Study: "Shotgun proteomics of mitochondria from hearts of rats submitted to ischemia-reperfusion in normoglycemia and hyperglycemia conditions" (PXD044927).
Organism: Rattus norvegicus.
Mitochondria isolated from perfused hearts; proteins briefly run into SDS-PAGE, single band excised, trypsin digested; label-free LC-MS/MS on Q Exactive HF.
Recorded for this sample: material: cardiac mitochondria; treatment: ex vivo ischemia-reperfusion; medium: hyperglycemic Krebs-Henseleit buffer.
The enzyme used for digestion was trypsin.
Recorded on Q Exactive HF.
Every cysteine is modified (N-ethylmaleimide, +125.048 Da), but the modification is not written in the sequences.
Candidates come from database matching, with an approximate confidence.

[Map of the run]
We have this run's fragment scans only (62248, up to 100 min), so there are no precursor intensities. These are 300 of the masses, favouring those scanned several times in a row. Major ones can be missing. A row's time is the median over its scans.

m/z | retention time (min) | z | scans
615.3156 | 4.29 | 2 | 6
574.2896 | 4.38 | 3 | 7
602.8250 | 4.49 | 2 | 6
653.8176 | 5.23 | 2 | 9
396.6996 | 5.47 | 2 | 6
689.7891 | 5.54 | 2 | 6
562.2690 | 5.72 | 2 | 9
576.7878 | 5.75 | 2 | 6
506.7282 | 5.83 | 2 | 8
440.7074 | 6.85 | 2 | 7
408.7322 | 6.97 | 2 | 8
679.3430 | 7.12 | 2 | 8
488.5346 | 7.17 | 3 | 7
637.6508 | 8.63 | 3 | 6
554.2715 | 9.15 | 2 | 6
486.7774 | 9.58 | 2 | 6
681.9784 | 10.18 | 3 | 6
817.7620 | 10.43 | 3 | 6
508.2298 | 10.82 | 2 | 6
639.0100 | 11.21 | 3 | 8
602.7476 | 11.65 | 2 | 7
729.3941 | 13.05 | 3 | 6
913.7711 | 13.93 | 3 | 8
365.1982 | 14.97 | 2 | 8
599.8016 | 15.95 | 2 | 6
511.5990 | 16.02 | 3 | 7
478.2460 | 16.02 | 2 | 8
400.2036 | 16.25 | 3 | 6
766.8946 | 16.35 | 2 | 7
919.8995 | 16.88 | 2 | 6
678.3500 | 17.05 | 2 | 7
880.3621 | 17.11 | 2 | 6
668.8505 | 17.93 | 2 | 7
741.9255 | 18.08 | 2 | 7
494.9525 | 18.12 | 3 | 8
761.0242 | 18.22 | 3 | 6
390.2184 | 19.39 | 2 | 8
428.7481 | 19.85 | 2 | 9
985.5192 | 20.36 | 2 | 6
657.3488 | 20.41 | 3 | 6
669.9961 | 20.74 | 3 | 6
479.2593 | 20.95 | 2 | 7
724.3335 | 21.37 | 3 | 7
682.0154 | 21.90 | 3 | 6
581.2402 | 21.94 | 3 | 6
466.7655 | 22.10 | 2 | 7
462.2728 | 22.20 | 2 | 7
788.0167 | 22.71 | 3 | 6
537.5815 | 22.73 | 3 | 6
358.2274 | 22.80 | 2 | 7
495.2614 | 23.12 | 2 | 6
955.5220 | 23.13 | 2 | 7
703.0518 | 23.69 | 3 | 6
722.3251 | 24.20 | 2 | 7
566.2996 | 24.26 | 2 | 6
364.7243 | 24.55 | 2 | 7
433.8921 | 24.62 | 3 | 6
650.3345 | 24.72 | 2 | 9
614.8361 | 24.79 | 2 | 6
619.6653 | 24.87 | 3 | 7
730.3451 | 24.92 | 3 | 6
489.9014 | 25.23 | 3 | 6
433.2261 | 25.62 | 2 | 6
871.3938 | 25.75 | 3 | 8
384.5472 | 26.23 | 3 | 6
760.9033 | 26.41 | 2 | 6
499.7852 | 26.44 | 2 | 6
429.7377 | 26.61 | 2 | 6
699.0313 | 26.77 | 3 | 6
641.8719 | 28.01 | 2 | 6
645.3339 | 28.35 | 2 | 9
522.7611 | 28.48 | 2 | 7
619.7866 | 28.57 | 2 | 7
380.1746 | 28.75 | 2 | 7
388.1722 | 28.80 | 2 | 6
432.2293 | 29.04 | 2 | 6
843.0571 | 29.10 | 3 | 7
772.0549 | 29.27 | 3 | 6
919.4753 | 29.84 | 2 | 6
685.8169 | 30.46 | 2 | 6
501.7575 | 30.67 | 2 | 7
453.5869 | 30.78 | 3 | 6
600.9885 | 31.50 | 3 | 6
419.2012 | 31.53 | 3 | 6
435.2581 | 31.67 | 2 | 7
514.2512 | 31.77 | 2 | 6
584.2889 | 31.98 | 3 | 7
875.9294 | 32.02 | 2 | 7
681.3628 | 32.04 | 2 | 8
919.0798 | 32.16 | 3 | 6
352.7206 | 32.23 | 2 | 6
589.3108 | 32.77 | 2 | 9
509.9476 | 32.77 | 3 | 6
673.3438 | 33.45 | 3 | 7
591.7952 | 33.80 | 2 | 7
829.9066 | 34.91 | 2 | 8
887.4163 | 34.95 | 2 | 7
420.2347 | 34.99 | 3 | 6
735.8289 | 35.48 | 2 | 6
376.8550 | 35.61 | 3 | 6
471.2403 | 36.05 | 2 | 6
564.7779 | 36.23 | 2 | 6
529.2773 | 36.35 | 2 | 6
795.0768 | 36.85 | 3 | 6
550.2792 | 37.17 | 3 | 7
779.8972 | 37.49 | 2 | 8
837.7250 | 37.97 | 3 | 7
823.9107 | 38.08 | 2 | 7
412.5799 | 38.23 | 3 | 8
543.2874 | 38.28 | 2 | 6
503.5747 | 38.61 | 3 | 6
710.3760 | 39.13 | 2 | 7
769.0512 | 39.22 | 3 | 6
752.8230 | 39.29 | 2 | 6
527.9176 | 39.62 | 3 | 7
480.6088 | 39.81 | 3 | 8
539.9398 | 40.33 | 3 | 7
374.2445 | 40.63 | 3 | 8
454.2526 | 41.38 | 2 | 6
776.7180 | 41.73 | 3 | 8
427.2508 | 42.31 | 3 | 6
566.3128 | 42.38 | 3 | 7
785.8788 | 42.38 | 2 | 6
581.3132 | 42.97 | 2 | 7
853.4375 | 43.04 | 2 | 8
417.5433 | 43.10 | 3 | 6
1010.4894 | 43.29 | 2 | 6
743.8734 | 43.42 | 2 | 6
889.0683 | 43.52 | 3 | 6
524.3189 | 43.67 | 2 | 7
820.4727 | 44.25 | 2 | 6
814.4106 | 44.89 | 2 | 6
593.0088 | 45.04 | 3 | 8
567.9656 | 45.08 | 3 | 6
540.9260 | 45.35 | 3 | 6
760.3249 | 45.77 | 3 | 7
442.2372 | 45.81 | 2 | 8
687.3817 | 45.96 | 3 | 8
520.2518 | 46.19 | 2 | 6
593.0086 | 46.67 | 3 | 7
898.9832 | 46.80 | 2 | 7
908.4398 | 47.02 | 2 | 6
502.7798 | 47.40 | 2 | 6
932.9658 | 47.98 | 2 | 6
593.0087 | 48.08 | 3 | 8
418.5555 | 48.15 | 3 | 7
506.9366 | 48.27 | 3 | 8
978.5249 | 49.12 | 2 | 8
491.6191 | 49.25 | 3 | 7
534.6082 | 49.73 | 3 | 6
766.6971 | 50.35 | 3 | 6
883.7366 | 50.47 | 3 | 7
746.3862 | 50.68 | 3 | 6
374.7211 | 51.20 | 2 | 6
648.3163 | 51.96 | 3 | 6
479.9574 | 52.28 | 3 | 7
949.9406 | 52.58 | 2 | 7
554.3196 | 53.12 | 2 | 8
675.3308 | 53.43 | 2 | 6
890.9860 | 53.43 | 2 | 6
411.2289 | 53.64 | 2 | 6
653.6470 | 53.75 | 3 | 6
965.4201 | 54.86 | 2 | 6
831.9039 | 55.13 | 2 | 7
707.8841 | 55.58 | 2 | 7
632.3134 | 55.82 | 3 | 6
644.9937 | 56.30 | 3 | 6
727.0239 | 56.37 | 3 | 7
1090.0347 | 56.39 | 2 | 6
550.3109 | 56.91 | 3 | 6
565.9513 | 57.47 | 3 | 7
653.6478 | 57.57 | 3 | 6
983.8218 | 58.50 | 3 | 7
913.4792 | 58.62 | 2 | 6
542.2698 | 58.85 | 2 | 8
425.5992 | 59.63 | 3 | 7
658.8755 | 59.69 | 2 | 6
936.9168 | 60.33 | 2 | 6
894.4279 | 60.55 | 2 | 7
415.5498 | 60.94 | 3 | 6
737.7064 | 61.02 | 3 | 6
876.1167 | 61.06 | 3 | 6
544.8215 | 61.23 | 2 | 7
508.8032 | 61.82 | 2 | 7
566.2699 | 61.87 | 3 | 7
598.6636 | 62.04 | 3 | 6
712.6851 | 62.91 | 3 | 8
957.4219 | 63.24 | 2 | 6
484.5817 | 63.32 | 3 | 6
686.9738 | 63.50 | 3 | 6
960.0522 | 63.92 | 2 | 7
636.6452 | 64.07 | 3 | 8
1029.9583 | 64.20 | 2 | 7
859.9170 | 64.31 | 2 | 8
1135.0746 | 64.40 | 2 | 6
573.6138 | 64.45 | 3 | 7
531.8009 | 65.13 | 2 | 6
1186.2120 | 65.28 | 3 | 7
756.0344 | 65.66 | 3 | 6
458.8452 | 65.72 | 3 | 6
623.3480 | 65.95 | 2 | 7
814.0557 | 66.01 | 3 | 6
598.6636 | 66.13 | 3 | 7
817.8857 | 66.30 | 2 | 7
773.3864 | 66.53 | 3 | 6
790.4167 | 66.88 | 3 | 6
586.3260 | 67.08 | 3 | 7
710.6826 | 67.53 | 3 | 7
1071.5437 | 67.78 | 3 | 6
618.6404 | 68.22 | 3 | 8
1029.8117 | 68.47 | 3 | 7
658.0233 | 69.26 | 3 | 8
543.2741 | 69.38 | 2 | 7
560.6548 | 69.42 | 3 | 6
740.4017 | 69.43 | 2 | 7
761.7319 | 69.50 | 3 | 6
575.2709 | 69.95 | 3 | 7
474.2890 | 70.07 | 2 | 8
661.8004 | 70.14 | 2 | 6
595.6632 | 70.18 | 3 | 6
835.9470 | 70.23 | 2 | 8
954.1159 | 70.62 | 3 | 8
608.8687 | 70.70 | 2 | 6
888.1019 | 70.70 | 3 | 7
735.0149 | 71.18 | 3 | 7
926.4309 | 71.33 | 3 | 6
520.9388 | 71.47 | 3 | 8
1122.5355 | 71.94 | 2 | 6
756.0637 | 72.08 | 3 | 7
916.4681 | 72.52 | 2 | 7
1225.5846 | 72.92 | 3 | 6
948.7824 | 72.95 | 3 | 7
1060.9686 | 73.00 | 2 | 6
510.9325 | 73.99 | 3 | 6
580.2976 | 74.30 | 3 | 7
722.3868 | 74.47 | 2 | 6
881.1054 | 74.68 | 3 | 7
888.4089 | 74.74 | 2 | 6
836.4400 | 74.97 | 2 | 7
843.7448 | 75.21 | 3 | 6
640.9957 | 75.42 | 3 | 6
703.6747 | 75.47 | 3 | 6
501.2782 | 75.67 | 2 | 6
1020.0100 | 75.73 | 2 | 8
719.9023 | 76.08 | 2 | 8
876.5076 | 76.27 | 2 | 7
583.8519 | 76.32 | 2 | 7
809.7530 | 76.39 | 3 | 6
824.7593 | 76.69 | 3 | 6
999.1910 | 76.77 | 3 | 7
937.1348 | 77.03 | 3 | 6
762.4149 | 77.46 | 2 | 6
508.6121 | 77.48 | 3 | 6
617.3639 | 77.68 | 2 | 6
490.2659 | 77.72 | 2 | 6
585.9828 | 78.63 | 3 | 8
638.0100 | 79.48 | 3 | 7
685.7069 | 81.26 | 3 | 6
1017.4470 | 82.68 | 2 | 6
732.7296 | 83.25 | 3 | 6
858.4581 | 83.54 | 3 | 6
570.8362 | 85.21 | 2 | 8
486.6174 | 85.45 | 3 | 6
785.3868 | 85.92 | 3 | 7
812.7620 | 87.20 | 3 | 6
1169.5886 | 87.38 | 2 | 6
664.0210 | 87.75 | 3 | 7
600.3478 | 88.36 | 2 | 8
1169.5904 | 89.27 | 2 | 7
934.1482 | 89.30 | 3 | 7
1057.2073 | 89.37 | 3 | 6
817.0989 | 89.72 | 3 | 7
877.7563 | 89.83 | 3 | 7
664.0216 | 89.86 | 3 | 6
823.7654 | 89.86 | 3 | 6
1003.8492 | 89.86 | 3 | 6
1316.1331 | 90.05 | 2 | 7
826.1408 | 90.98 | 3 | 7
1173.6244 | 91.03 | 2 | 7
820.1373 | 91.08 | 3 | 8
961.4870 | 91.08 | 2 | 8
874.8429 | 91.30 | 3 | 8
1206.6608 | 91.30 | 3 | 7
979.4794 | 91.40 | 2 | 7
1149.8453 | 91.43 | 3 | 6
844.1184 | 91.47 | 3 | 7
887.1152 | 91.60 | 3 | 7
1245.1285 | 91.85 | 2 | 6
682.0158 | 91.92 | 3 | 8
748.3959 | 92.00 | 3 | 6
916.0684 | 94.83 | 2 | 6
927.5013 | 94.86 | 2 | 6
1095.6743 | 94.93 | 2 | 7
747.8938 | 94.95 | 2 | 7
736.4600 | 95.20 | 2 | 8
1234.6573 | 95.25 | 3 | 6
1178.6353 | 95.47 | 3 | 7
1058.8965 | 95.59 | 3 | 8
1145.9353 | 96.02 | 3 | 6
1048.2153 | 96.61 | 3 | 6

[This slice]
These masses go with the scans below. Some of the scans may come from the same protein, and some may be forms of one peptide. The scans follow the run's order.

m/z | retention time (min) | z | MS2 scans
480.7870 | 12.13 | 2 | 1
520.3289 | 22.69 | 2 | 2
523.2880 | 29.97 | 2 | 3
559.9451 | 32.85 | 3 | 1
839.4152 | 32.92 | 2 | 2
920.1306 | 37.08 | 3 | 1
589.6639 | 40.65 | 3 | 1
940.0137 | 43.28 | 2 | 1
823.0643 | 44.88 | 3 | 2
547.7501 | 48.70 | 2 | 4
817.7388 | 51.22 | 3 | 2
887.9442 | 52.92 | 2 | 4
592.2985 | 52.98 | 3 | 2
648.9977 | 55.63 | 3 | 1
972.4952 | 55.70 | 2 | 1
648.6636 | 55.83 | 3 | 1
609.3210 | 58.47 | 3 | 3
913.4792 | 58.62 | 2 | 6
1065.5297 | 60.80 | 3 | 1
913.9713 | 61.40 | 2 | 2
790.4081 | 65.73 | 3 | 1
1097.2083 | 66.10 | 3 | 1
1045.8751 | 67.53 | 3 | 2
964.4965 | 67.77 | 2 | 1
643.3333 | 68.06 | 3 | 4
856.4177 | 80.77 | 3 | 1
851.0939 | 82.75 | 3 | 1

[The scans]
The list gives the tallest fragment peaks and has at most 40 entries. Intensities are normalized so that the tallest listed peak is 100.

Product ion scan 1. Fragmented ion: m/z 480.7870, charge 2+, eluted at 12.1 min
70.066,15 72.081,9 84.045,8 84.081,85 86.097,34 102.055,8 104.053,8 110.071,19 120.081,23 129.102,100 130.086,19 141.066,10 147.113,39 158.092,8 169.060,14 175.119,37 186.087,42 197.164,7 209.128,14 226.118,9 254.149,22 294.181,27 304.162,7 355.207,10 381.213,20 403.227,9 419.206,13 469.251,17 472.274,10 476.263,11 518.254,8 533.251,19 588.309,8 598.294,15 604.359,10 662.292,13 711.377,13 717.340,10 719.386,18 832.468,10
What each peak is: imm(K-NH3) at 84.081; imm(L/I) at 86.097; imm(M) at 104.053; y1-NH3 at 158.092; y1 at 175.119; precursor-NH3²⁺ at 472.274; y4 at 476.263; y5 at 604.359; y6 at 719.386; y7 at 832.468
Peptide call: KLDKLGMR
Reliability: very high
Alternatives: none found

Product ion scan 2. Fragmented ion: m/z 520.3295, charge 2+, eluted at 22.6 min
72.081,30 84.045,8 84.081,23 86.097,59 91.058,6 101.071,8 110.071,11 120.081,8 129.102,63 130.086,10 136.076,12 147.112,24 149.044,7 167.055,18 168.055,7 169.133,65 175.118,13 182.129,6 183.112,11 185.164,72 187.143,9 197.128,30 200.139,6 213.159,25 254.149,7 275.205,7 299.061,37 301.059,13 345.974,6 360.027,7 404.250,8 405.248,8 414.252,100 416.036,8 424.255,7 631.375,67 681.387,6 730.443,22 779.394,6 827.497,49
What each peak is: imm(V) at 72.081; imm(E-H2O) at 84.045; imm(K-NH3) at 84.081; imm(L/I) at 86.097; y1-H2O at 129.102; y1-NH3 at 130.086; y1 at 147.112; int(PV-CO) at 169.133; a2 at 185.164; int(PV) at 197.128; b2 at 213.159; int(PVG) at 254.149; y3 at 404.250; y8-H2O²⁺ at 405.248; y8²⁺ at 414.252; int(PVGGI) at 424.255; y6 at 631.375; y7 at 730.443; y8 at 827.497
Peptide call: VLPVGGIKEK
Reliability: very high
Alternatives: none found

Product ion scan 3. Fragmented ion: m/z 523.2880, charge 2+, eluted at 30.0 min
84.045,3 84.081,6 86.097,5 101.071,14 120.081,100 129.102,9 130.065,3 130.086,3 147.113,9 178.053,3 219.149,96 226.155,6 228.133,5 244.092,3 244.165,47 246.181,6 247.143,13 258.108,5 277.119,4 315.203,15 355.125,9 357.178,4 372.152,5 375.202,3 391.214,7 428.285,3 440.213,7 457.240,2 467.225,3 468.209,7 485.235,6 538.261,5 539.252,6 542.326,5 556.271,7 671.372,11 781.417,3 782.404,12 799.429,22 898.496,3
What each peak is: imm(E-H2O) at 84.045; imm(K-NH3) at 84.081; imm(L/I) at 86.097; imm(Q) at 101.071; imm(F) at 120.081; y1-H2O at 129.102; y1-NH3 at 130.086; y1 at 147.113; a2 at 219.149; y2-H2O at 226.155; int(VQ) at 228.133; int(EN) at 244.092; y2 at 244.165; b2 at 247.143; int(QE) at 258.108; y3 at 315.203; int(VQE) at 357.178; int(QEN) at 372.152; b3 at 375.202; y7-H2O²⁺ at 391.214; y4 at 428.285; int(QENL) at 485.235; y5 at 542.326; y6 at 671.372; y7-H2O at 781.417; y7-NH3 at 782.404; y7 at 799.429; y8 at 898.496
Peptide call: FVQENLAPK
Reliability: very high
Alternatives: none found

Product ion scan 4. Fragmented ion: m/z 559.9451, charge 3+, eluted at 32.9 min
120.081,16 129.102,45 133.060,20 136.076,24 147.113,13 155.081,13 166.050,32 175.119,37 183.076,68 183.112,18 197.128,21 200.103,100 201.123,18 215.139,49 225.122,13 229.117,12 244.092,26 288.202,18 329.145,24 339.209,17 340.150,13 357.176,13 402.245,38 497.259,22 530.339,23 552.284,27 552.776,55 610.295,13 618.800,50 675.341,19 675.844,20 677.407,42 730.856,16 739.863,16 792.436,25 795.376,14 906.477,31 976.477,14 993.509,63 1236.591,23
What each peak is: imm(F) at 120.081; y1 at 175.119; b2-NH3 at 183.076; b2 at 200.103; int(ID-CO) at 201.123; int(ID) at 229.117; int(DQ) at 244.092; y2 at 288.202; b3 at 329.145; y5²⁺ at 339.209; int(IDQ) at 357.176; y3 at 402.245; y8²⁺ at 497.259; y4 at 530.339; y9-H2O²⁺ at 552.284; y9-NH3²⁺ at 552.776; y10²⁺ at 618.800; y11²⁺ at 675.341; y11²⁺ isotope at 675.844; y5 at 677.407; y12-H2O²⁺ at 730.856; y12²⁺ at 739.863; y6 at 792.436; y13-NH3²⁺ at 795.376; y7 at 906.477; y8-NH3 at 976.477; y8 at 993.509; y10 at 1236.591
Peptide call: AQEIDQSNDFKNLR
Reliability: very high
Alternatives: none found

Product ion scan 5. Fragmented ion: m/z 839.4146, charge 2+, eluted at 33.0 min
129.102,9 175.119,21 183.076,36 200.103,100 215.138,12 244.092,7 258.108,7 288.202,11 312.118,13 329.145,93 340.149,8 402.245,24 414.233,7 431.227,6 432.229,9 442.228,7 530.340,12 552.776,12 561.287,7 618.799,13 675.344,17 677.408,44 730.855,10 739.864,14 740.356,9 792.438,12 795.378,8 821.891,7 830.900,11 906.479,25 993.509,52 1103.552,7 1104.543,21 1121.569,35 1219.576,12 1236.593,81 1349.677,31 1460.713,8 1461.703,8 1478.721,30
Same neutral mass as scan 4, at another charge and at about the same time. The peaks in common include scan 4's y5, y6, y7, y8, y10, y10²⁺, y11²⁺ and y12²⁺.
What each peak is: y1 at 175.119; b2-NH3 at 183.076; b2 at 200.103; int(DQ) at 244.092; int(QE) at 258.108; y2 at 288.202; b3-NH3 at 312.118; b3 at 329.145; y3 at 402.245; a4 at 414.233; b4 at 442.228; y4 at 530.340; y9-NH3²⁺ at 552.776; y9²⁺ at 561.287; y10²⁺ at 618.799; y11²⁺ at 675.344; y5 at 677.408; y12-H2O²⁺ at 730.855; y12²⁺ at 739.864; y6 at 792.438; y13-NH3²⁺ at 795.378; precursor-NH3²⁺ at 830.900; y7 at 906.479; y8 at 993.509; y9-H2O at 1103.552; y9-NH3 at 1104.543; y9 at 1121.569; y10-NH3 at 1219.576; y10 at 1236.593; y11 at 1349.677; y12-H2O at 1460.713; y12-NH3 at 1461.703; y12 at 1478.721
Peptide call: AQEIDQSNDFKNLR
Reliability: very high
Alternatives: none found

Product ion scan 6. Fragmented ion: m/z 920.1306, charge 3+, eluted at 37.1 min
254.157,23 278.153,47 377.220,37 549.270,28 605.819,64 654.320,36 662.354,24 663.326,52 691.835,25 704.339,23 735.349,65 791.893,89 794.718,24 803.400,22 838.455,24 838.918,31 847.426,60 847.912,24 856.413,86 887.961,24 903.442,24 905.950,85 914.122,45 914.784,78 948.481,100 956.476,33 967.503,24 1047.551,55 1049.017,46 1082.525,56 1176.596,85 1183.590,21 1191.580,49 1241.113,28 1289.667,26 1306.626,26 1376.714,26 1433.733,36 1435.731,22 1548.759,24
What each peak is: b2 at 254.157; y2 at 278.153; y3 at 377.220; y5 at 549.270; b11²⁺ at 605.819; b12-H2O²⁺ at 654.320; y6 at 662.354; b12²⁺ at 663.326; b13²⁺ at 691.835; b14²⁺ at 735.349; b15²⁺ at 791.893; b8 at 838.455; y16²⁺ at 838.918; y8 at 847.426; b16-NH3²⁺ at 847.912; b16²⁺ at 856.413; b17²⁺ at 905.950; precursor-H2O³⁺ at 914.122; y9 at 948.481; b18²⁺ at 956.476; b9 at 967.503; y10 at 1047.551; b20²⁺ at 1049.017; b10 at 1082.525; y11 at 1176.596; b23²⁺ at 1191.580; b24²⁺ at 1241.113; y12 at 1289.667; b25²⁺ at 1306.626; y13 at 1376.714; y14 at 1433.733; y15 at 1548.759
Peptide call: RPQPSGSKEDKDGSLEVTGQLGDVMK
Reliability: very high
Alternatives: none found

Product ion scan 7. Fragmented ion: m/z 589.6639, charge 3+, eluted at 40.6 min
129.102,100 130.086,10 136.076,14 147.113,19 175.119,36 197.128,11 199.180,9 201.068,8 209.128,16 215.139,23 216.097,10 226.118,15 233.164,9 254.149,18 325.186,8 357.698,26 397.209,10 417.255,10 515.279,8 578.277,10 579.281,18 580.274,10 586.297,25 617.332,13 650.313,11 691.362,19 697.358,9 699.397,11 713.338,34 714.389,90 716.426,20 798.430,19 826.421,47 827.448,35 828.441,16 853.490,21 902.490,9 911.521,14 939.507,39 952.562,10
What each peak is: y1-H2O at 129.102; y1-NH3 at 130.086; y1 at 147.113; y6²⁺ at 357.698; y3 at 417.255; y5 at 617.332; y6-NH3 at 697.358; b6 at 713.338; y6 at 714.389; a7 at 798.430; b7 at 826.421; b8 at 939.507
Peptide call: RAGVTCIILPAENRK isolated at M+1
Reliability: very high
Alternatives: none found

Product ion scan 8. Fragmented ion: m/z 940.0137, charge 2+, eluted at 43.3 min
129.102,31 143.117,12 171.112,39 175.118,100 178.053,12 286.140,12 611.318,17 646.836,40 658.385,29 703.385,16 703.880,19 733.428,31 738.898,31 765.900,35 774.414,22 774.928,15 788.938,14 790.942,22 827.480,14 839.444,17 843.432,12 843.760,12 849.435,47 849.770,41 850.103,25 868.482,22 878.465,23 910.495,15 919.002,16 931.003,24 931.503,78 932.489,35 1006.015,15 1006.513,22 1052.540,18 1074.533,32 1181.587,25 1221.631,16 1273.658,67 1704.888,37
What each peak is: int(AV-CO) at 143.117; int(AV) at 171.112; y1 at 175.118; b10²⁺ at 611.318; b11²⁺ at 646.836; y6 at 658.385; b12²⁺ at 703.385; b12²⁺ isotope at 703.880; b13²⁺ at 738.898; y13-NH3²⁺ at 765.900; y13²⁺ at 774.414; b7 at 827.480; y14-NH3²⁺ at 839.444; precursor-H2O²⁺ at 931.003; precursor-NH3²⁺ at 931.503; y9 at 1052.540; y10 at 1181.587; b10 at 1221.631; b15 at 1704.888
Peptide call: IAFPLREHQEALAVER
Reliability: very high
Alternatives: none found

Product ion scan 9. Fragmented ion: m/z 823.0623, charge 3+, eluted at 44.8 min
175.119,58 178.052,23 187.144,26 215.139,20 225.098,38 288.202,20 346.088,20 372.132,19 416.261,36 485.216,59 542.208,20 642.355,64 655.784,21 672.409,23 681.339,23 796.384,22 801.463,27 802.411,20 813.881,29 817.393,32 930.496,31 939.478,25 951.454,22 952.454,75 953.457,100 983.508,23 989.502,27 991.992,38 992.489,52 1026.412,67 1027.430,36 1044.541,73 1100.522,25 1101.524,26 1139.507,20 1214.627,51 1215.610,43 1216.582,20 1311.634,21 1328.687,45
What each peak is: y1 at 175.119; b2 at 225.098; y2 at 288.202; int(DDD) at 346.088; b3 at 372.132; y3 at 416.261; b4 at 485.216; int(PVDDD) at 542.208; b12²⁺ at 655.784; y5 at 672.409; b6 at 681.339; y6 at 801.463; precursor-NH3³⁺ at 817.393; y7 at 930.496; y17²⁺ at 991.992; y17²⁺ isotope at 992.489; b9 at 1026.412; y8 at 1044.541; b10 at 1139.507; y11 at 1328.687
Peptide call: HSM(+15.99)LPVDDDINGLNEEQKQLR
Reliability: very high
Alternatives: none found

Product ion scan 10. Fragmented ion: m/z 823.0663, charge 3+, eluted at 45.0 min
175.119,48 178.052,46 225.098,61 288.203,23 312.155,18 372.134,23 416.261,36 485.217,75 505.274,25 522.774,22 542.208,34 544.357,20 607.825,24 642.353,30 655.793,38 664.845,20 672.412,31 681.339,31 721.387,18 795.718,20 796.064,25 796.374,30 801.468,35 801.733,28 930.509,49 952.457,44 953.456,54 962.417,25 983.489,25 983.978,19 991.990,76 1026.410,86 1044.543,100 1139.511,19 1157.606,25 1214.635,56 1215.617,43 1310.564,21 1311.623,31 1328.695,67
Same precursor as scan 9 and at about the same time. Recurring here: that scan's y2, y3, y5, y6, y7, y8, y11 and y17²⁺.
What each peak is: y1 at 175.119; b2 at 225.098; y2 at 288.203; int(PVD) at 312.155; b3 at 372.134; y3 at 416.261; b4 at 485.217; y8²⁺ at 522.774; int(PVDDD) at 542.208; y4 at 544.357; y10²⁺ at 607.825; b12²⁺ at 655.793; y11²⁺ at 664.845; y5 at 672.412; b6 at 681.339; y12²⁺ at 721.387; b7 at 796.374; y6 at 801.468; precursor-CH4SO³⁺ at 801.733; y7 at 930.509; b17²⁺ at 962.417; y17-NH3²⁺ at 983.489; y17²⁺ at 991.990; b9 at 1026.410; y8 at 1044.543; b10 at 1139.511; y9 at 1157.606; y10 at 1214.635; b12 at 1310.564; y11 at 1328.695
Peptide call: HSM(+15.99)LPVDDDINGLNEEQKQLR
Reliability: very high
Alternatives: none found

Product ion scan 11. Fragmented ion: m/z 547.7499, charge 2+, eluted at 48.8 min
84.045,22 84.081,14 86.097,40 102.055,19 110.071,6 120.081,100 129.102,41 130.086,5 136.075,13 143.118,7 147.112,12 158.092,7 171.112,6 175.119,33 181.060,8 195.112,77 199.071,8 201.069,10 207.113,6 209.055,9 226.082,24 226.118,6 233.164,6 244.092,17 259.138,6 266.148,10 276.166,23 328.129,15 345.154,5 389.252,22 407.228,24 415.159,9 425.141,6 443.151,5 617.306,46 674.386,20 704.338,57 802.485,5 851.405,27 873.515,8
What each peak is: imm(E-H2O) at 84.045; imm(L/I) at 86.097; a1 at 102.055; imm(F) at 120.081; y1-NH3 at 158.092; y1 at 175.119; b2-H2O at 226.082; b2 at 244.092; y2-NH3 at 259.138; y2 at 276.166; y3 at 389.252; y4 at 617.306; y5 at 704.338; y6 at 851.405
Peptide call: ENFSCLTR
Reliability: very high
Alternatives: none found

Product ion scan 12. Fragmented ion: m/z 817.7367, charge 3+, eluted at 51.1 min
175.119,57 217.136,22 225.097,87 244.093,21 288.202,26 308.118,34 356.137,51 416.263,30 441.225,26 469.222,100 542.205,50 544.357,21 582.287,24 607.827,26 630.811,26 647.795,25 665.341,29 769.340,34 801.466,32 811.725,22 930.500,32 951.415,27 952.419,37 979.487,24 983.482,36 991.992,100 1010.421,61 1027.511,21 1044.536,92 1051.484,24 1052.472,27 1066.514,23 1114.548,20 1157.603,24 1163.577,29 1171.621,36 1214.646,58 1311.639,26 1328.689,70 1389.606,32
Compared with scan 9, this peptide measures about 15.98 Da lighter. The peaks in common include that scan's b2, y1, y2, y3, y7, y8, y11 and y17²⁺. Shifted by that mass, divided by the ion's charge: scan 9's b9 to 1010.421, b12²⁺ to 647.795.
What each peak is: y1 at 175.119; b2 at 225.097; int(NE) at 244.093; y2 at 288.202; b3 at 356.137; y3 at 416.263; a4 at 441.225; b4 at 469.222; int(PVDDD) at 542.205; y4 at 544.357; y10²⁺ at 607.827; b12²⁺ at 647.795; b6 at 665.341; precursor-H2O³⁺ at 811.725; y7 at 930.500; y17-NH3²⁺ at 983.482; y17²⁺ at 991.992; b9 at 1010.421; y8-NH3 at 1027.511; y8 at 1044.536; y10 at 1214.646; y11 at 1328.689
Peptide call: HSMLPVDDDINGLNEEQKQLR
Reliability: very high
Alternatives: none found

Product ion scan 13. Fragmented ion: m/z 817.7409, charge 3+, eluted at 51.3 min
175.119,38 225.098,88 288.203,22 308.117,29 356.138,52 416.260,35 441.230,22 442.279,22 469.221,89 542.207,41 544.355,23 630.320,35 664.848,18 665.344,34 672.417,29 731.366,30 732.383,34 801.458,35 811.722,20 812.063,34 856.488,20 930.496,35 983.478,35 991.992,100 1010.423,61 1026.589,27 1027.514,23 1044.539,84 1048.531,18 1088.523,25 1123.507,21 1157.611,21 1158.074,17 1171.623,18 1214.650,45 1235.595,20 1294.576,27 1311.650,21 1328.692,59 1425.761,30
The same precursor as scan 12 and at about the same time. Shared peaks include that scan's y2, y3, y4, y7, y8, y10, y11 and y17²⁺.
What each peak is: y1 at 175.119; b2 at 225.098; y2 at 288.203; b3 at 356.138; y3 at 416.260; a4 at 441.230; b4 at 469.221; int(PVDDD) at 542.207; y4 at 544.355; y11²⁺ at 664.848; b6 at 665.344; y5 at 672.417; y6 at 801.458; precursor-H2O³⁺ at 811.722; precursor-NH3³⁺ at 812.063; y7 at 930.496; y17-NH3²⁺ at 983.478; y17²⁺ at 991.992; b9 at 1010.423; y8-NH3 at 1027.514; y8 at 1044.539; y18²⁺ at 1048.531; b10 at 1123.507; y10 at 1214.650; b12 at 1294.576; y11-NH3 at 1311.650; y11 at 1328.692
Peptide call: HSMLPVDDDINGLNEEQKQLR
Reliability: very high
Alternatives: none found

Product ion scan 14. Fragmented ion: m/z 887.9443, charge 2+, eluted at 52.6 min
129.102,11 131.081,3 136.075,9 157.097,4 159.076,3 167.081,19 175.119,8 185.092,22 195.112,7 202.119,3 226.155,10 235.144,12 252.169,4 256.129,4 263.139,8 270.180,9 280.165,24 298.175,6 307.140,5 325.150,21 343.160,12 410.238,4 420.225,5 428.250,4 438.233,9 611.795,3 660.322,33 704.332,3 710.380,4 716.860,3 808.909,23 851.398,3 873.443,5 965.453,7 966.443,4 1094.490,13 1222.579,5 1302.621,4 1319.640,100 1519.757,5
Compared with scan 11, the neutral mass is about 680.39 Da heavier. Recurring here: that scan's y1, y5 and y6.
What each peak is: a2 at 131.081; int(PS-CO) at 157.097; b2 at 159.076; int(PS-H2O) at 167.081; y1 at 175.119; int(PS) at 185.092; int(PK) at 226.155; b3 at 256.129; int(PSI-H2O) at 280.165; int(PSI) at 298.175; b4-H2O at 325.150; b4 at 343.160; b5-H2O at 438.233; y9²⁺ at 611.795; y10²⁺ at 660.322; y5 at 704.332; y11²⁺ at 716.860; y13²⁺ at 808.909; y6 at 851.398; y7 at 965.453; y8 at 1094.490; y9 at 1222.579; y10-NH3 at 1302.621; y10 at 1319.640; y12 at 1519.757
Peptide call: SAPSIPKENFSCLTR
Reliability: very high
Alternatives: none found

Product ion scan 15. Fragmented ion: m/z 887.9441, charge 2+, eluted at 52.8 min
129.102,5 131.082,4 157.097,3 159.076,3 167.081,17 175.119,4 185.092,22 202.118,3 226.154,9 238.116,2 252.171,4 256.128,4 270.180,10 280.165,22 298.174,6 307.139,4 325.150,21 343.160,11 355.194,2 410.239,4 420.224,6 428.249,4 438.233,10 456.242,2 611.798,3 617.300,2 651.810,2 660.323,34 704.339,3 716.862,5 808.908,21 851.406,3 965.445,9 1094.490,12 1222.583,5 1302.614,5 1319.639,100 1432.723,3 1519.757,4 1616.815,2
The same precursor as scan 14 and at about the same time. The peaks in common include scan 14's y8, y9, y9²⁺, y10, y10²⁺, y11²⁺, y12 and y13²⁺.
What each peak is: a2 at 131.082; int(PS-CO) at 157.097; b2 at 159.076; int(PS-H2O) at 167.081; y1 at 175.119; int(PS) at 185.092; int(PK) at 226.154; b3-H2O at 238.116; b3 at 256.128; int(PSI-H2O) at 280.165; int(PSI) at 298.174; b4-H2O at 325.150; b4 at 343.160; int(PKE) at 355.194; a5 at 428.249; b5-H2O at 438.233; b5 at 456.242; y9²⁺ at 611.798; y4 at 617.300; y10-NH3²⁺ at 651.810; y10²⁺ at 660.323; y5 at 704.339; y11²⁺ at 716.862; y13²⁺ at 808.908; y6 at 851.406; y7 at 965.445; y8 at 1094.490; y9 at 1222.583; y10-NH3 at 1302.614; y10 at 1319.639; y11 at 1432.723; y12 at 1519.757; y13 at 1616.815
Peptide call: SAPSIPKENFSCLTR
Reliability: very high
Alternatives: none found

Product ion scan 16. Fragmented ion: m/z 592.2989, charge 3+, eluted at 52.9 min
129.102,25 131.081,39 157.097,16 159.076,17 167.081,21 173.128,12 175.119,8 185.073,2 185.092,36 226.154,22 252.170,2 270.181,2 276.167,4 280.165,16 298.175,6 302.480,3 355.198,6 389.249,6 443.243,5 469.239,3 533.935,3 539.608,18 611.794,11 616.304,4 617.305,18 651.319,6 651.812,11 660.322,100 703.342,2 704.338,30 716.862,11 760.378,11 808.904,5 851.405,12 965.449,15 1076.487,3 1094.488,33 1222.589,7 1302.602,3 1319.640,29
The same neutral mass as scan 14, at another charge and at about the same time. The peaks in common include that scan's y7, y8, y9, y9²⁺, y10, y10²⁺, y11²⁺ and y13²⁺.
What each peak is: a2 at 131.081; int(PS-CO) at 157.097; b2 at 159.076; int(PS-H2O) at 167.081; y1 at 175.119; int(PS) at 185.092; int(PK) at 226.154; y2 at 276.167; int(PSI-H2O) at 280.165; int(PSI) at 298.175; int(PKE) at 355.198; y3 at 389.249; int(PKEN) at 469.239; y13³⁺ at 539.608; y9²⁺ at 611.794; int(PKENF) at 616.304; y4 at 617.305; y10-H2O²⁺ at 651.319; y10-NH3²⁺ at 651.812; y10²⁺ at 660.322; int(PKENFS) at 703.342; y5 at 704.338; y11²⁺ at 716.862; y12²⁺ at 760.378; y13²⁺ at 808.904; y6 at 851.405; y7 at 965.449; y8-H2O at 1076.487; y8 at 1094.488; y9 at 1222.589; y10-NH3 at 1302.602; y10 at 1319.640
Peptide call: SAPSIPKENFSCLTR
Reliability: very high
Alternatives: none found

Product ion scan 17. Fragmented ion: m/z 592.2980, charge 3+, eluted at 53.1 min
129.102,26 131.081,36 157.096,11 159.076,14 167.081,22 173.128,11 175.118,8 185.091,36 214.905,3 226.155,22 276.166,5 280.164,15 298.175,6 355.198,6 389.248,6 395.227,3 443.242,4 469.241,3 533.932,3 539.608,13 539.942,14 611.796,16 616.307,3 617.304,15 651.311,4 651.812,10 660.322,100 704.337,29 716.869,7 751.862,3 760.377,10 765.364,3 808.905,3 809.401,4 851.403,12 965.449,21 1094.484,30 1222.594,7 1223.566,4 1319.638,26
The same neutral mass as scan 15, in a different charge state and at about the same time. Recurring here: scan 15's y7, y8, y9, y9²⁺, y10, y10²⁺, y11²⁺ and y13²⁺.
What each peak is: a2 at 131.081; int(PS-CO) at 157.096; b2 at 159.076; int(PS-H2O) at 167.081; y1 at 175.118; int(PS) at 185.091; int(PK) at 226.155; y2 at 276.166; int(PSI-H2O) at 280.164; int(PSI) at 298.175; int(PKE) at 355.198; y3 at 389.248; int(PSIP) at 395.227; int(PKEN) at 469.241; y13³⁺ at 539.608; y13³⁺ isotope at 539.942; y9²⁺ at 611.796; int(PKENF) at 616.307; y4 at 617.304; y10-H2O²⁺ at 651.311; y10-NH3²⁺ at 651.812; y10²⁺ at 660.322; y5 at 704.337; y11²⁺ at 716.869; y12-NH3²⁺ at 751.862; y12²⁺ at 760.377; y13²⁺ at 808.905; y13²⁺ isotope at 809.401; y6 at 851.403; y7 at 965.449; y8 at 1094.484; y9 at 1222.594; y10 at 1319.638
Peptide call: SAPSIPKENFSCLTR
Reliability: very high
Alternatives: none found

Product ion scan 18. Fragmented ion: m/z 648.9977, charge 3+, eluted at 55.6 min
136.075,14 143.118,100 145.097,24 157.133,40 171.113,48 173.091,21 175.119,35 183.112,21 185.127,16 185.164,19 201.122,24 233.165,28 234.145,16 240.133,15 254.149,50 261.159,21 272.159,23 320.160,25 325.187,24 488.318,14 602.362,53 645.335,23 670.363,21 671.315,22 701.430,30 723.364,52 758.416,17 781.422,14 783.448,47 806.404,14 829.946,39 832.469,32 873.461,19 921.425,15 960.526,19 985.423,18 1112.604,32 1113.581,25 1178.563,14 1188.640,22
What each peak is: a2 at 143.118; b2 at 171.113; y2 at 234.145; b3-H2O at 254.149; b3 at 272.159; int(TAF) at 320.160; b4-H2O at 325.187; y12²⁺ at 671.315; y7 at 723.364; y8-CH4SO at 806.404; y9-CH4SO at 921.425; y9 at 985.423; y11-CH4SO at 1178.563
Peptide call: GITAFIVEKDM(+15.99)PGFSTSK isolated at M+1
Reliability: high
Alternatives: none found

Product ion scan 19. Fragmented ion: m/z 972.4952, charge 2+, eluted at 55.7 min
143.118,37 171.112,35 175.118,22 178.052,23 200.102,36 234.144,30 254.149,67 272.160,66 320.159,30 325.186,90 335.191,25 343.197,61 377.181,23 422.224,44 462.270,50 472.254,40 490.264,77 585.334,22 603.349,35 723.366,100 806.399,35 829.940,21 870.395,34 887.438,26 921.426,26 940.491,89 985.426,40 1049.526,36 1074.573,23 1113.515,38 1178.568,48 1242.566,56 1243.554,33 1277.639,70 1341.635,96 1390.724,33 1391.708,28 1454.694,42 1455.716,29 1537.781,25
What each peak is: a2 at 143.118; b2 at 171.112; y2 at 234.144; b3-H2O at 254.149; b3 at 272.160; int(TAF) at 320.159; b4-H2O at 325.186; y3 at 335.191; b4 at 343.197; y4 at 422.224; a5 at 462.270; b5-H2O at 472.254; b5 at 490.264; b6-H2O at 585.334; b6 at 603.349; y7 at 723.366; y8-CH4SO at 806.399; y8 at 870.395; y16²⁺ at 887.438; y9-CH4SO at 921.426; precursor-CH4SO²⁺ at 940.491; y9 at 985.426; y10-CH4SO at 1049.526; b10 at 1074.573; y10 at 1113.515; y11-CH4SO at 1178.568; y11 at 1242.566; y12-CH4SO at 1277.639; y12 at 1341.635; y13-CH4SO at 1390.724; y14-CH4SO at 1537.781
Peptide call: GITAFIVEKDM(+15.99)PGFSTSK
Reliability: very high
Alternatives: none found

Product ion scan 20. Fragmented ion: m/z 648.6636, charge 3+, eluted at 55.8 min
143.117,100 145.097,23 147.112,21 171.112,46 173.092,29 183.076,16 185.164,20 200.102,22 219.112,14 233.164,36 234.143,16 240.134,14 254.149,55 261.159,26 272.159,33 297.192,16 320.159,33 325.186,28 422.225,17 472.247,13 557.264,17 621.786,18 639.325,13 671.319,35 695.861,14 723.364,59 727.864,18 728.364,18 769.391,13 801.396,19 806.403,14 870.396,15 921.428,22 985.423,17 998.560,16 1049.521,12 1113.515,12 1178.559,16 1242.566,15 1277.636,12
The same neutral mass as scan 19, in a different charge state and at about the same time. Shared peaks include scan 19's b3, y2, y4, y7, y8, y9, y10 and y11.
What each peak is: a2 at 143.117; int(TA-CO) at 145.097; y1 at 147.112; b2 at 171.112; int(TA) at 173.092; int(AF) at 219.112; int(FI-CO) at 233.164; y2 at 234.143; b3-H2O at 254.149; int(FI) at 261.159; b3 at 272.159; int(TAF) at 320.159; b4-H2O at 325.186; y4 at 422.225; b5-H2O at 472.247; y10²⁺ at 557.264; y11²⁺ at 621.786; y12²⁺ at 671.319; y13-CH4SO²⁺ at 695.861; y7 at 723.364; y13²⁺ at 727.864; y13²⁺ isotope at 728.364; y14-CH4SO²⁺ at 769.391; y14²⁺ at 801.396; y8-CH4SO at 806.403; y8 at 870.396; y9-CH4SO at 921.428; y9 at 985.423; y10-CH4SO at 1049.521; y10 at 1113.515; y11-CH4SO at 1178.559; y11 at 1242.566; y12-CH4SO at 1277.636
Peptide call: GITAFIVEKDM(+15.99)PGFSTSK
Reliability: very high
Alternatives: none found

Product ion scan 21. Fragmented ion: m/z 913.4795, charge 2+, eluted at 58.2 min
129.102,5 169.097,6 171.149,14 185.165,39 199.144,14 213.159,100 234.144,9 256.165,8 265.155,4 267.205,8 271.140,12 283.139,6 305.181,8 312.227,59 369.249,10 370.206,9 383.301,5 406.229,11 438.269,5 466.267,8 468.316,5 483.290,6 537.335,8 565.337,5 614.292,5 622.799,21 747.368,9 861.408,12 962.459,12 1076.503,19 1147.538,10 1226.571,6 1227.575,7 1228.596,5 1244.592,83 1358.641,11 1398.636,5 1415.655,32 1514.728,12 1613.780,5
What each peak is: y1-H2O at 129.102; int(PA) at 169.097; int(VV-CO) at 171.149; a2 at 185.165; int(VV) at 199.144; b2 at 213.159; y2 at 234.144; int(VVG) at 256.165; int(VGN) at 271.140; int(NPA) at 283.139; y3 at 305.181; b3 at 312.227; int(IVVG) at 369.249; int(VVGN) at 370.206; y4 at 406.229; b5 at 468.316; b6-NH3 at 565.337; y11-NH3²⁺ at 614.292; y11²⁺ at 622.799; y6 at 747.368; y7 at 861.408; y8 at 962.459; y9 at 1076.503; y10 at 1147.538; y11-H2O at 1226.571; y11-NH3 at 1227.575; y11 at 1244.592; y12 at 1358.641; y13-NH3 at 1398.636; y13 at 1415.655; y14 at 1514.728; y15 at 1613.780
Peptide call: VIVVGNPANTNCLTASK
Reliability: very high
Alternatives: none found

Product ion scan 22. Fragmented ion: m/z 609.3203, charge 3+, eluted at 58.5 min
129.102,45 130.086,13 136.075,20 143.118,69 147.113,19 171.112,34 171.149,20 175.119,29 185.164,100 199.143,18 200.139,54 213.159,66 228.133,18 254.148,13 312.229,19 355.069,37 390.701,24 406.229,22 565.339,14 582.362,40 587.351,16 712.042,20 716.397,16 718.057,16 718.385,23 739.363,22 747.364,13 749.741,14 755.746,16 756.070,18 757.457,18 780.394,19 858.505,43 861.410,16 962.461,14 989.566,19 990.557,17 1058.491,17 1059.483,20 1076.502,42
The same neutral mass as scan 21, at another charge and at about the same time. Recurring here: scan 21's b2, b3, y4, y6, y7, y8 and y9.
What each peak is: y1-H2O at 129.102; y1-NH3 at 130.086; y1 at 147.113; a2 at 185.164; b2 at 213.159; b3 at 312.229; y4 at 406.229; b6-NH3 at 565.339; b6 at 582.362; y6 at 747.364; y7 at 861.410; y8 at 962.461; y9-H2O at 1058.491; y9-NH3 at 1059.483; y9 at 1076.502
Peptide call: VIVVGNPANTNCLTASK
Reliability: very high
Alternatives: none found

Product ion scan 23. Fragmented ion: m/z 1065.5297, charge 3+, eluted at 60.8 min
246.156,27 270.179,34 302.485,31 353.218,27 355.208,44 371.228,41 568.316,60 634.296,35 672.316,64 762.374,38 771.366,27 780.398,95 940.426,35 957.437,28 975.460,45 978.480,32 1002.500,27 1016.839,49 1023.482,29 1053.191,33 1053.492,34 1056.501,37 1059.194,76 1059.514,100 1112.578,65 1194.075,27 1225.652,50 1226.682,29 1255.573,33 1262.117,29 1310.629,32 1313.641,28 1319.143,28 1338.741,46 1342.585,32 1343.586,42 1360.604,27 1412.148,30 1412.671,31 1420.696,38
What each peak is: b3 at 270.179; b4-H2O at 353.218; y3 at 355.208; b4 at 371.228; y5 at 568.316; b7 at 672.316; y7-H2O at 762.374; y7 at 780.398; y9-H2O at 1053.492; precursor-H2O³⁺ at 1059.514; b11 at 1112.578; b12 at 1225.652; y22²⁺ at 1262.117; y23-H2O²⁺ at 1310.629; b13 at 1338.741; b26-NH3²⁺ at 1412.148; y25²⁺ at 1412.671; b26²⁺ at 1420.696
Peptide call: LGVTADDVKNVIIW(+15.99)GNHSSTQYPDVNHAK
Reliability: low
Alternatives: none found

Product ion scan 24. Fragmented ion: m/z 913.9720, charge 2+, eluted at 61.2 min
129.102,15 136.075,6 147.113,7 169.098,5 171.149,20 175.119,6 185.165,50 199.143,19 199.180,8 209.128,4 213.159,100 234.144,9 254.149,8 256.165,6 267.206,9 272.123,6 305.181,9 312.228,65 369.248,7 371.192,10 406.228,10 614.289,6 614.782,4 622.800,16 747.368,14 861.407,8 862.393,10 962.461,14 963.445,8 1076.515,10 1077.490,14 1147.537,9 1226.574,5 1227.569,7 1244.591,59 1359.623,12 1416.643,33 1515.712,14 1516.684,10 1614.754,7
Compared with scan 21, this peptide measures about 0.98 Da heavier. The peaks in common include scan 21's y3, y4, y6, y7, y8, y10, y11 and y11²⁺. Moved by the same mass: that scan's y12 to 1359.623, y13 to 1416.643, y14 to 1515.712.
What each peak is: y1-H2O at 129.102; y1 at 147.113; int(PA) at 169.098; int(VV-CO) at 171.149; a2 at 185.165; int(VV) at 199.143; b2 at 213.159; y2 at 234.144; int(VVG) at 256.165; int(VGN(+0.98)) at 272.123; y3 at 305.181; b3 at 312.228; int(IVVG) at 369.248; int(VVGN(+0.98)) at 371.192; y4 at 406.228; y11-NH3²⁺ at 614.289; y11²⁺ at 622.800; y6 at 747.368; y7 at 861.407; y8 at 962.461; y10 at 1147.537; y11-H2O at 1226.574; y11-NH3 at 1227.569; y11 at 1244.591; y12 at 1359.623; y13 at 1416.643; y14 at 1515.712
Peptide call: VIVVGN(+0.98)PANTNCLTASK
Reliability: very high
Alternatives: none found

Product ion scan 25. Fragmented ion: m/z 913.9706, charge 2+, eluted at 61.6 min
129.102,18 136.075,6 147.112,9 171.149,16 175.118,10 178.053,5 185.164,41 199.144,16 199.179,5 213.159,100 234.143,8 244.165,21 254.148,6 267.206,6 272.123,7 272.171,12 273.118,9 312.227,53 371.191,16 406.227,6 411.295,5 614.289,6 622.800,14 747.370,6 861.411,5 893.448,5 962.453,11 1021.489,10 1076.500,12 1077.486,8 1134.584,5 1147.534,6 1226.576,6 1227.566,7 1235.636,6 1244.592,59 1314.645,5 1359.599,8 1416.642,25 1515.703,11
Same precursor as scan 24 and at about the same time. Recurring here: scan 24's y7, y8, y10, y11, y11²⁺, y12, y13 and y14.
What each peak is: y1-H2O at 129.102; y1 at 147.112; int(VV-CO) at 171.149; a2 at 185.164; int(VV) at 199.144; b2 at 213.159; y2 at 234.143; int(VGN(+0.98)) at 272.123; b3 at 312.227; int(VVGN(+0.98)) at 371.191; y4 at 406.227; b4 at 411.295; y11-NH3²⁺ at 614.289; y11²⁺ at 622.800; y6 at 747.370; y7 at 861.411; y8 at 962.453; y9 at 1076.500; y10 at 1147.534; y11-H2O at 1226.576; y11-NH3 at 1227.566; y11 at 1244.592; y12 at 1359.599; y13 at 1416.642; y14 at 1515.703
Peptide call: VIVVGN(+0.98)PANTNCLTASK
Reliability: very high
Alternatives: none found

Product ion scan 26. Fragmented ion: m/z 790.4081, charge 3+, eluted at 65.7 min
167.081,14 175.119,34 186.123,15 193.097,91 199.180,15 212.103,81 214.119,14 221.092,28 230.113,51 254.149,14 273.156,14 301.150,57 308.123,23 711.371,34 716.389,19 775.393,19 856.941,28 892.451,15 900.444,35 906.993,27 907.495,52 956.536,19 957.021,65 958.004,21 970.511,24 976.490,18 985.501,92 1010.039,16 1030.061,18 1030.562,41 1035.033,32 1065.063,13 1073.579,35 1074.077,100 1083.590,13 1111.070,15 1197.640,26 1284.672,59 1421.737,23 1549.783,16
What each peak is: y1 at 175.119; int(YG-CO) at 193.097; b3-H2O at 212.103; int(YG) at 221.092; b3 at 230.113; a4 at 273.156; b4 at 301.150; int(SYG) at 308.123; y11²⁺ at 711.371; y13²⁺ at 775.393; y14²⁺ at 856.941; y15²⁺ at 900.444; y7 at 970.511; y17-H2O²⁺ at 976.490; y17²⁺ at 985.501; y18²⁺ at 1035.033; y8 at 1083.590; y9 at 1197.640; y10 at 1284.672; y11 at 1421.737; y13 at 1549.783
Peptide call: ASAAVGLSYGAHSNLCINQIVR
Reliability: very high
Alternatives: none found

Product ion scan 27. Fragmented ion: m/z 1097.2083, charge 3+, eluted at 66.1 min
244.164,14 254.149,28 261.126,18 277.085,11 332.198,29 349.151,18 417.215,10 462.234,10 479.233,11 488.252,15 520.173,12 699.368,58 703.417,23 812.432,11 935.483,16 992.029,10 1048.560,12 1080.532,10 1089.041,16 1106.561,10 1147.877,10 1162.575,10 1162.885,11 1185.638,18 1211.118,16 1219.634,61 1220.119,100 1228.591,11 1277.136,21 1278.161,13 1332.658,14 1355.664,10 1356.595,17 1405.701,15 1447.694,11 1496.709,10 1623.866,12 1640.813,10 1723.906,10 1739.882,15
What each peak is: y2 at 244.164; int(LM(+15.99)) at 261.126; int(M(+15.99)E) at 277.085; b3 at 332.198; b4 at 479.233; int(M(+15.99)EQD) at 520.173; y7 at 699.368; y15²⁺ at 812.432; y9 at 935.483; y18²⁺ at 992.029; y10 at 1048.560; y20²⁺ at 1106.561; y21-NH3²⁺ at 1162.575; y11 at 1185.638; y22-NH3²⁺ at 1211.118; y22²⁺ at 1219.634; y23²⁺ at 1277.136; y24-NH3²⁺ at 1332.658; y25²⁺ at 1405.701; y15 at 1623.866
Peptide call: AFLM(+15.99)EQDPENDFLVTSHIHLHVPEGATPK isolated at M+1
Reliability: high
Alternatives: none found

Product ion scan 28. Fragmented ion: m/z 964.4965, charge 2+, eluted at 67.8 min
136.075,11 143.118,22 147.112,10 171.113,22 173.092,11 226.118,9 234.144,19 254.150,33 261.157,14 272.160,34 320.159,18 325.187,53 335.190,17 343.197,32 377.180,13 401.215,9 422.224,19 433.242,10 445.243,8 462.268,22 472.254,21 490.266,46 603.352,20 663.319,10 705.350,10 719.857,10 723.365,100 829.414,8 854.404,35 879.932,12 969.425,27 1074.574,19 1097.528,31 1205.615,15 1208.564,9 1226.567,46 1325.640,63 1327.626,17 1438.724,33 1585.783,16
Against scan 20, the neutral mass is about 15.99 Da lighter. Shared peaks include that scan's b2, b3, y1, y2, y4 and y7. Moved by the same mass, divided by the ion's charge: that scan's y8 to 854.404, y9 to 969.425, y10 to 1097.528, y11 to 1226.567, y12²⁺ to 663.319.
What each peak is: a2 at 143.118; y1 at 147.112; b2 at 171.113; int(TA) at 173.092; y2 at 234.144; b3-H2O at 254.150; int(FI) at 261.157; b3 at 272.160; int(TAF) at 320.159; b4-H2O at 325.187; y3 at 335.190; b4 at 343.197; y4 at 422.224; int(ITAF) at 433.242; a5 at 462.268; b5-H2O at 472.254; b5 at 490.266; b6 at 603.352; y12²⁺ at 663.319; y7-H2O at 705.350; y13²⁺ at 719.857; y7 at 723.365; y8 at 854.404; y9 at 969.425; b10 at 1074.574; y10 at 1097.528; b11 at 1205.615; y11-H2O at 1208.564; y11 at 1226.567; y12 at 1325.640; y13 at 1438.724; y14 at 1585.783
Peptide call: GITAFIVEKDMPGFSTSK
Reliability: very high
Alternatives: none found

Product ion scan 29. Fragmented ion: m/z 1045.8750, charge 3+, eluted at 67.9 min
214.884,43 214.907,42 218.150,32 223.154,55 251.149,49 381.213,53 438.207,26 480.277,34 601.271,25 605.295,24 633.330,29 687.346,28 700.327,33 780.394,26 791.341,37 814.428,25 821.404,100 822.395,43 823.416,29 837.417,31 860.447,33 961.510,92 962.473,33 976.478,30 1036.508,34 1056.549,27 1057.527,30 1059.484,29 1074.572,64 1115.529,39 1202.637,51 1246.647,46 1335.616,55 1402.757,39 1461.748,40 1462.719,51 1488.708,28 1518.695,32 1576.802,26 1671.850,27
What each peak is: y2 at 218.150; y3 at 381.213; b4 at 438.207; y4 at 480.277; b5 at 601.271; b11-NH3²⁺ at 605.295; b12²⁺ at 687.346; b6 at 700.327; b13²⁺ at 780.394; y10-H2O at 1074.572; y12 at 1246.647; y14 at 1461.748
Peptide call: KGDHYVLNGNKFWITNGPDADVLVVYAK isolated at M+2
Reliability: low
Alternatives: KGDHYVLNGNKFWITN(+0.98)GPDADVLVVYAK isolated at M+1 (very low); KGDHYVLN(+0.98)GNKFWITNGPDADVLVVYAK isolated at M+1 (very low)
Deamidation and a 13C precursor both add about 1 Da.

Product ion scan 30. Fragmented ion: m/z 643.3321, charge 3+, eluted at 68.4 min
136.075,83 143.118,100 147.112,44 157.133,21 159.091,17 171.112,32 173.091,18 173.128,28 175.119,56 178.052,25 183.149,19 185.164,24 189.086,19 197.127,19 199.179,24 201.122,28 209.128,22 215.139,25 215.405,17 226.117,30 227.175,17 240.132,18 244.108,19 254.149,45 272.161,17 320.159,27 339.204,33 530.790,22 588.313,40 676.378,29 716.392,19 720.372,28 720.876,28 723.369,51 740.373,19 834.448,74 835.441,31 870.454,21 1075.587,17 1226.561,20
The same neutral mass as scan 28, at another charge. The peaks in common include scan 28's b2, b3, y1, y7 and y11.
What each peak is: a2 at 143.118; y1 at 147.112; b2 at 171.112; b3-H2O at 254.149; b3 at 272.161; int(TAF) at 320.159; y7 at 723.369; y16-H2O²⁺ at 870.454; y11 at 1226.561
Peptide call: GITAFIVEKDMPGFSTSK
Reliability: high
Alternatives: none found

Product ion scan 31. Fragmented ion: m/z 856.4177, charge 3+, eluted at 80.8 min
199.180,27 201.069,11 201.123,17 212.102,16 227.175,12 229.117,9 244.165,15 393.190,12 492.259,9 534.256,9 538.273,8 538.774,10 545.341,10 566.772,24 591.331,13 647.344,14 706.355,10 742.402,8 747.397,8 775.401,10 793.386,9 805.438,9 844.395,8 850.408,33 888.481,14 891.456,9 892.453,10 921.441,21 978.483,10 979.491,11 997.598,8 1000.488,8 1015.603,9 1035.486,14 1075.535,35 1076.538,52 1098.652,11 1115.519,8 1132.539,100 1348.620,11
What each peak is: a2 at 199.180; int(IS) at 201.123; int(PN) at 212.102; b2 at 227.175; y3 at 393.190; y4 at 492.259; y11²⁺ at 566.772; y5 at 591.331; b6 at 647.344; y6 at 706.355; y7 at 793.386; y8 at 850.408; b9 at 888.481; y9 at 921.441; y10 at 1035.486; y11-NH3 at 1115.519; y11 at 1132.539; y13 at 1348.620
Peptide call: LISGEFIGALAM(+15.99)SEPNAGSDVVSMR
Reliability: very high
Alternatives: none found

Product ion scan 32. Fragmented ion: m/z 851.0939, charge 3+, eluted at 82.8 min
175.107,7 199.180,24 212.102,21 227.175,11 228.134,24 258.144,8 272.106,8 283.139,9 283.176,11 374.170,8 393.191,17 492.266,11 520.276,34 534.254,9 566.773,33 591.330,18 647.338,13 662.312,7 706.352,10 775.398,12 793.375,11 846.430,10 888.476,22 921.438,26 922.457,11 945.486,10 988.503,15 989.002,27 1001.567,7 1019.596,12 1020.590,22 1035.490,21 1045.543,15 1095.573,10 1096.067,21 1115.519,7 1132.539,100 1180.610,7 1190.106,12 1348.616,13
Relative to scan 31, this peptide measures about 15.97 Da lighter. Recurring here: scan 31's y5, y6, y7, y9, y10, y11, y11²⁺ and y13.
What each peak is: a2 at 199.180; int(PN) at 212.102; b2 at 227.175; int(ISG) at 258.144; int(PNA) at 283.139; y3 at 393.191; y4 at 492.266; y11²⁺ at 566.773; y5 at 591.330; b6 at 647.338; y6 at 706.352; y7 at 793.375; b9 at 888.476; y9 at 921.438; b10 at 1001.567; y10 at 1035.490; y11-NH3 at 1115.519; y11 at 1132.539; y13 at 1348.616
Peptide call: LISGEFIGALAMSEPNAGSDVVSMR
Reliability: high
Alternatives: none found

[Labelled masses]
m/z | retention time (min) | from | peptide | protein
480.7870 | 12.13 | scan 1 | KLDKLGMR | Ivd
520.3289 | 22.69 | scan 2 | VLPVGGIKEK | Lonp1
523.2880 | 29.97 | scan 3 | FVQENLAPK | Ivd
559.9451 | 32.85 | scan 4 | AQEIDQSNDFKNLR | Ivd
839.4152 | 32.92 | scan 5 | AQEIDQSNDFKNLR | Ivd
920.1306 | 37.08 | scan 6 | RPQPSGSKEDKDGSLEVTGQLGDVMK | Lonp1
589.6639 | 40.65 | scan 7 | RAGVTCIILPAENRK isolated at M+1 | Lonp1
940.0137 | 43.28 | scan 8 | IAFPLREHQEALAVER | Lonp1
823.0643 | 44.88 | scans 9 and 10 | HSM(+15.99)LPVDDDINGLNEEQKQLR | Ivd
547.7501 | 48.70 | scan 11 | ENFSCLTR | Mdh1
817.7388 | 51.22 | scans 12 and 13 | HSMLPVDDDINGLNEEQKQLR | Ivd
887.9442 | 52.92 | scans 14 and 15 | SAPSIPKENFSCLTR | Mdh1
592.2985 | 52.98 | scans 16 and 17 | SAPSIPKENFSCLTR | Mdh1
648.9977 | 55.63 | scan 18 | GITAFIVEKDM(+15.99)PGFSTSK isolated at M+1 | Ivd
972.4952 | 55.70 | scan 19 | GITAFIVEKDM(+15.99)PGFSTSK | Ivd
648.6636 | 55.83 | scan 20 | GITAFIVEKDM(+15.99)PGFSTSK | Ivd
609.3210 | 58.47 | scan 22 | VIVVGNPANTNCLTASK | Mdh1
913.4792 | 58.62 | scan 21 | VIVVGNPANTNCLTASK | Mdh1
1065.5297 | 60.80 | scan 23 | LGVTADDVKNVIIW(+15.99)GNHSSTQYPDVNHAK (only a guess) | Mdh1, if the peptide is right
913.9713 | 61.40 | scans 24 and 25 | VIVVGN(+0.98)PANTNCLTASK | Mdh1
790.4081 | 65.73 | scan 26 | ASAAVGLSYGAHSNLCINQIVR | Ivd
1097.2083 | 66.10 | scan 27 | AFLM(+15.99)EQDPENDFLVTSHIHLHVPEGATPK isolated at M+1 | Lonp1
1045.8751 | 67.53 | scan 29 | KGDHYVLNGNKFWITNGPDADVLVVYAK isolated at M+2 (uncertain) | Ivd
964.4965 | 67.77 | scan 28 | GITAFIVEKDMPGFSTSK | Ivd
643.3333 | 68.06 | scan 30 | GITAFIVEKDMPGFSTSK | Ivd
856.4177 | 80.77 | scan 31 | LISGEFIGALAM(+15.99)SEPNAGSDVVSMR | Ivd
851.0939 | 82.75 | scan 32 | LISGEFIGALAMSEPNAGSDVVSMR | Ivd

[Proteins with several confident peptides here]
- Scans 1, 3, 4, 5, 9, 10, 12, 13, 18, 19, 20, 26, 28, 29, 30, 31 and 32: 8 peptides of Isovaleryl-CoA dehydrogenase, mitochondrial (Ivd, P12007). These scans cover residues 31-51, 57-79, 119-140, 154-178, 184-211 and 222-247 of its 424 residues.
- Scans 2, 6, 7, 8 and 27: 5 peptides of Lon protease homolog, mitochondrial (Lonp1, Q924S5). These scans cover residues 776-801, 813-841, 879-888, 894-908 and 935-950 of its 950 residues.
- Scans 11, 14, 15, 16, 17, 21, 22, 24 and 25: 3 peptides of Malate dehydrogenase, cytoplasmic (Mdh1, O88989). These scans cover residues 126-157 of its 334 residues. Scan 23 may belong here too.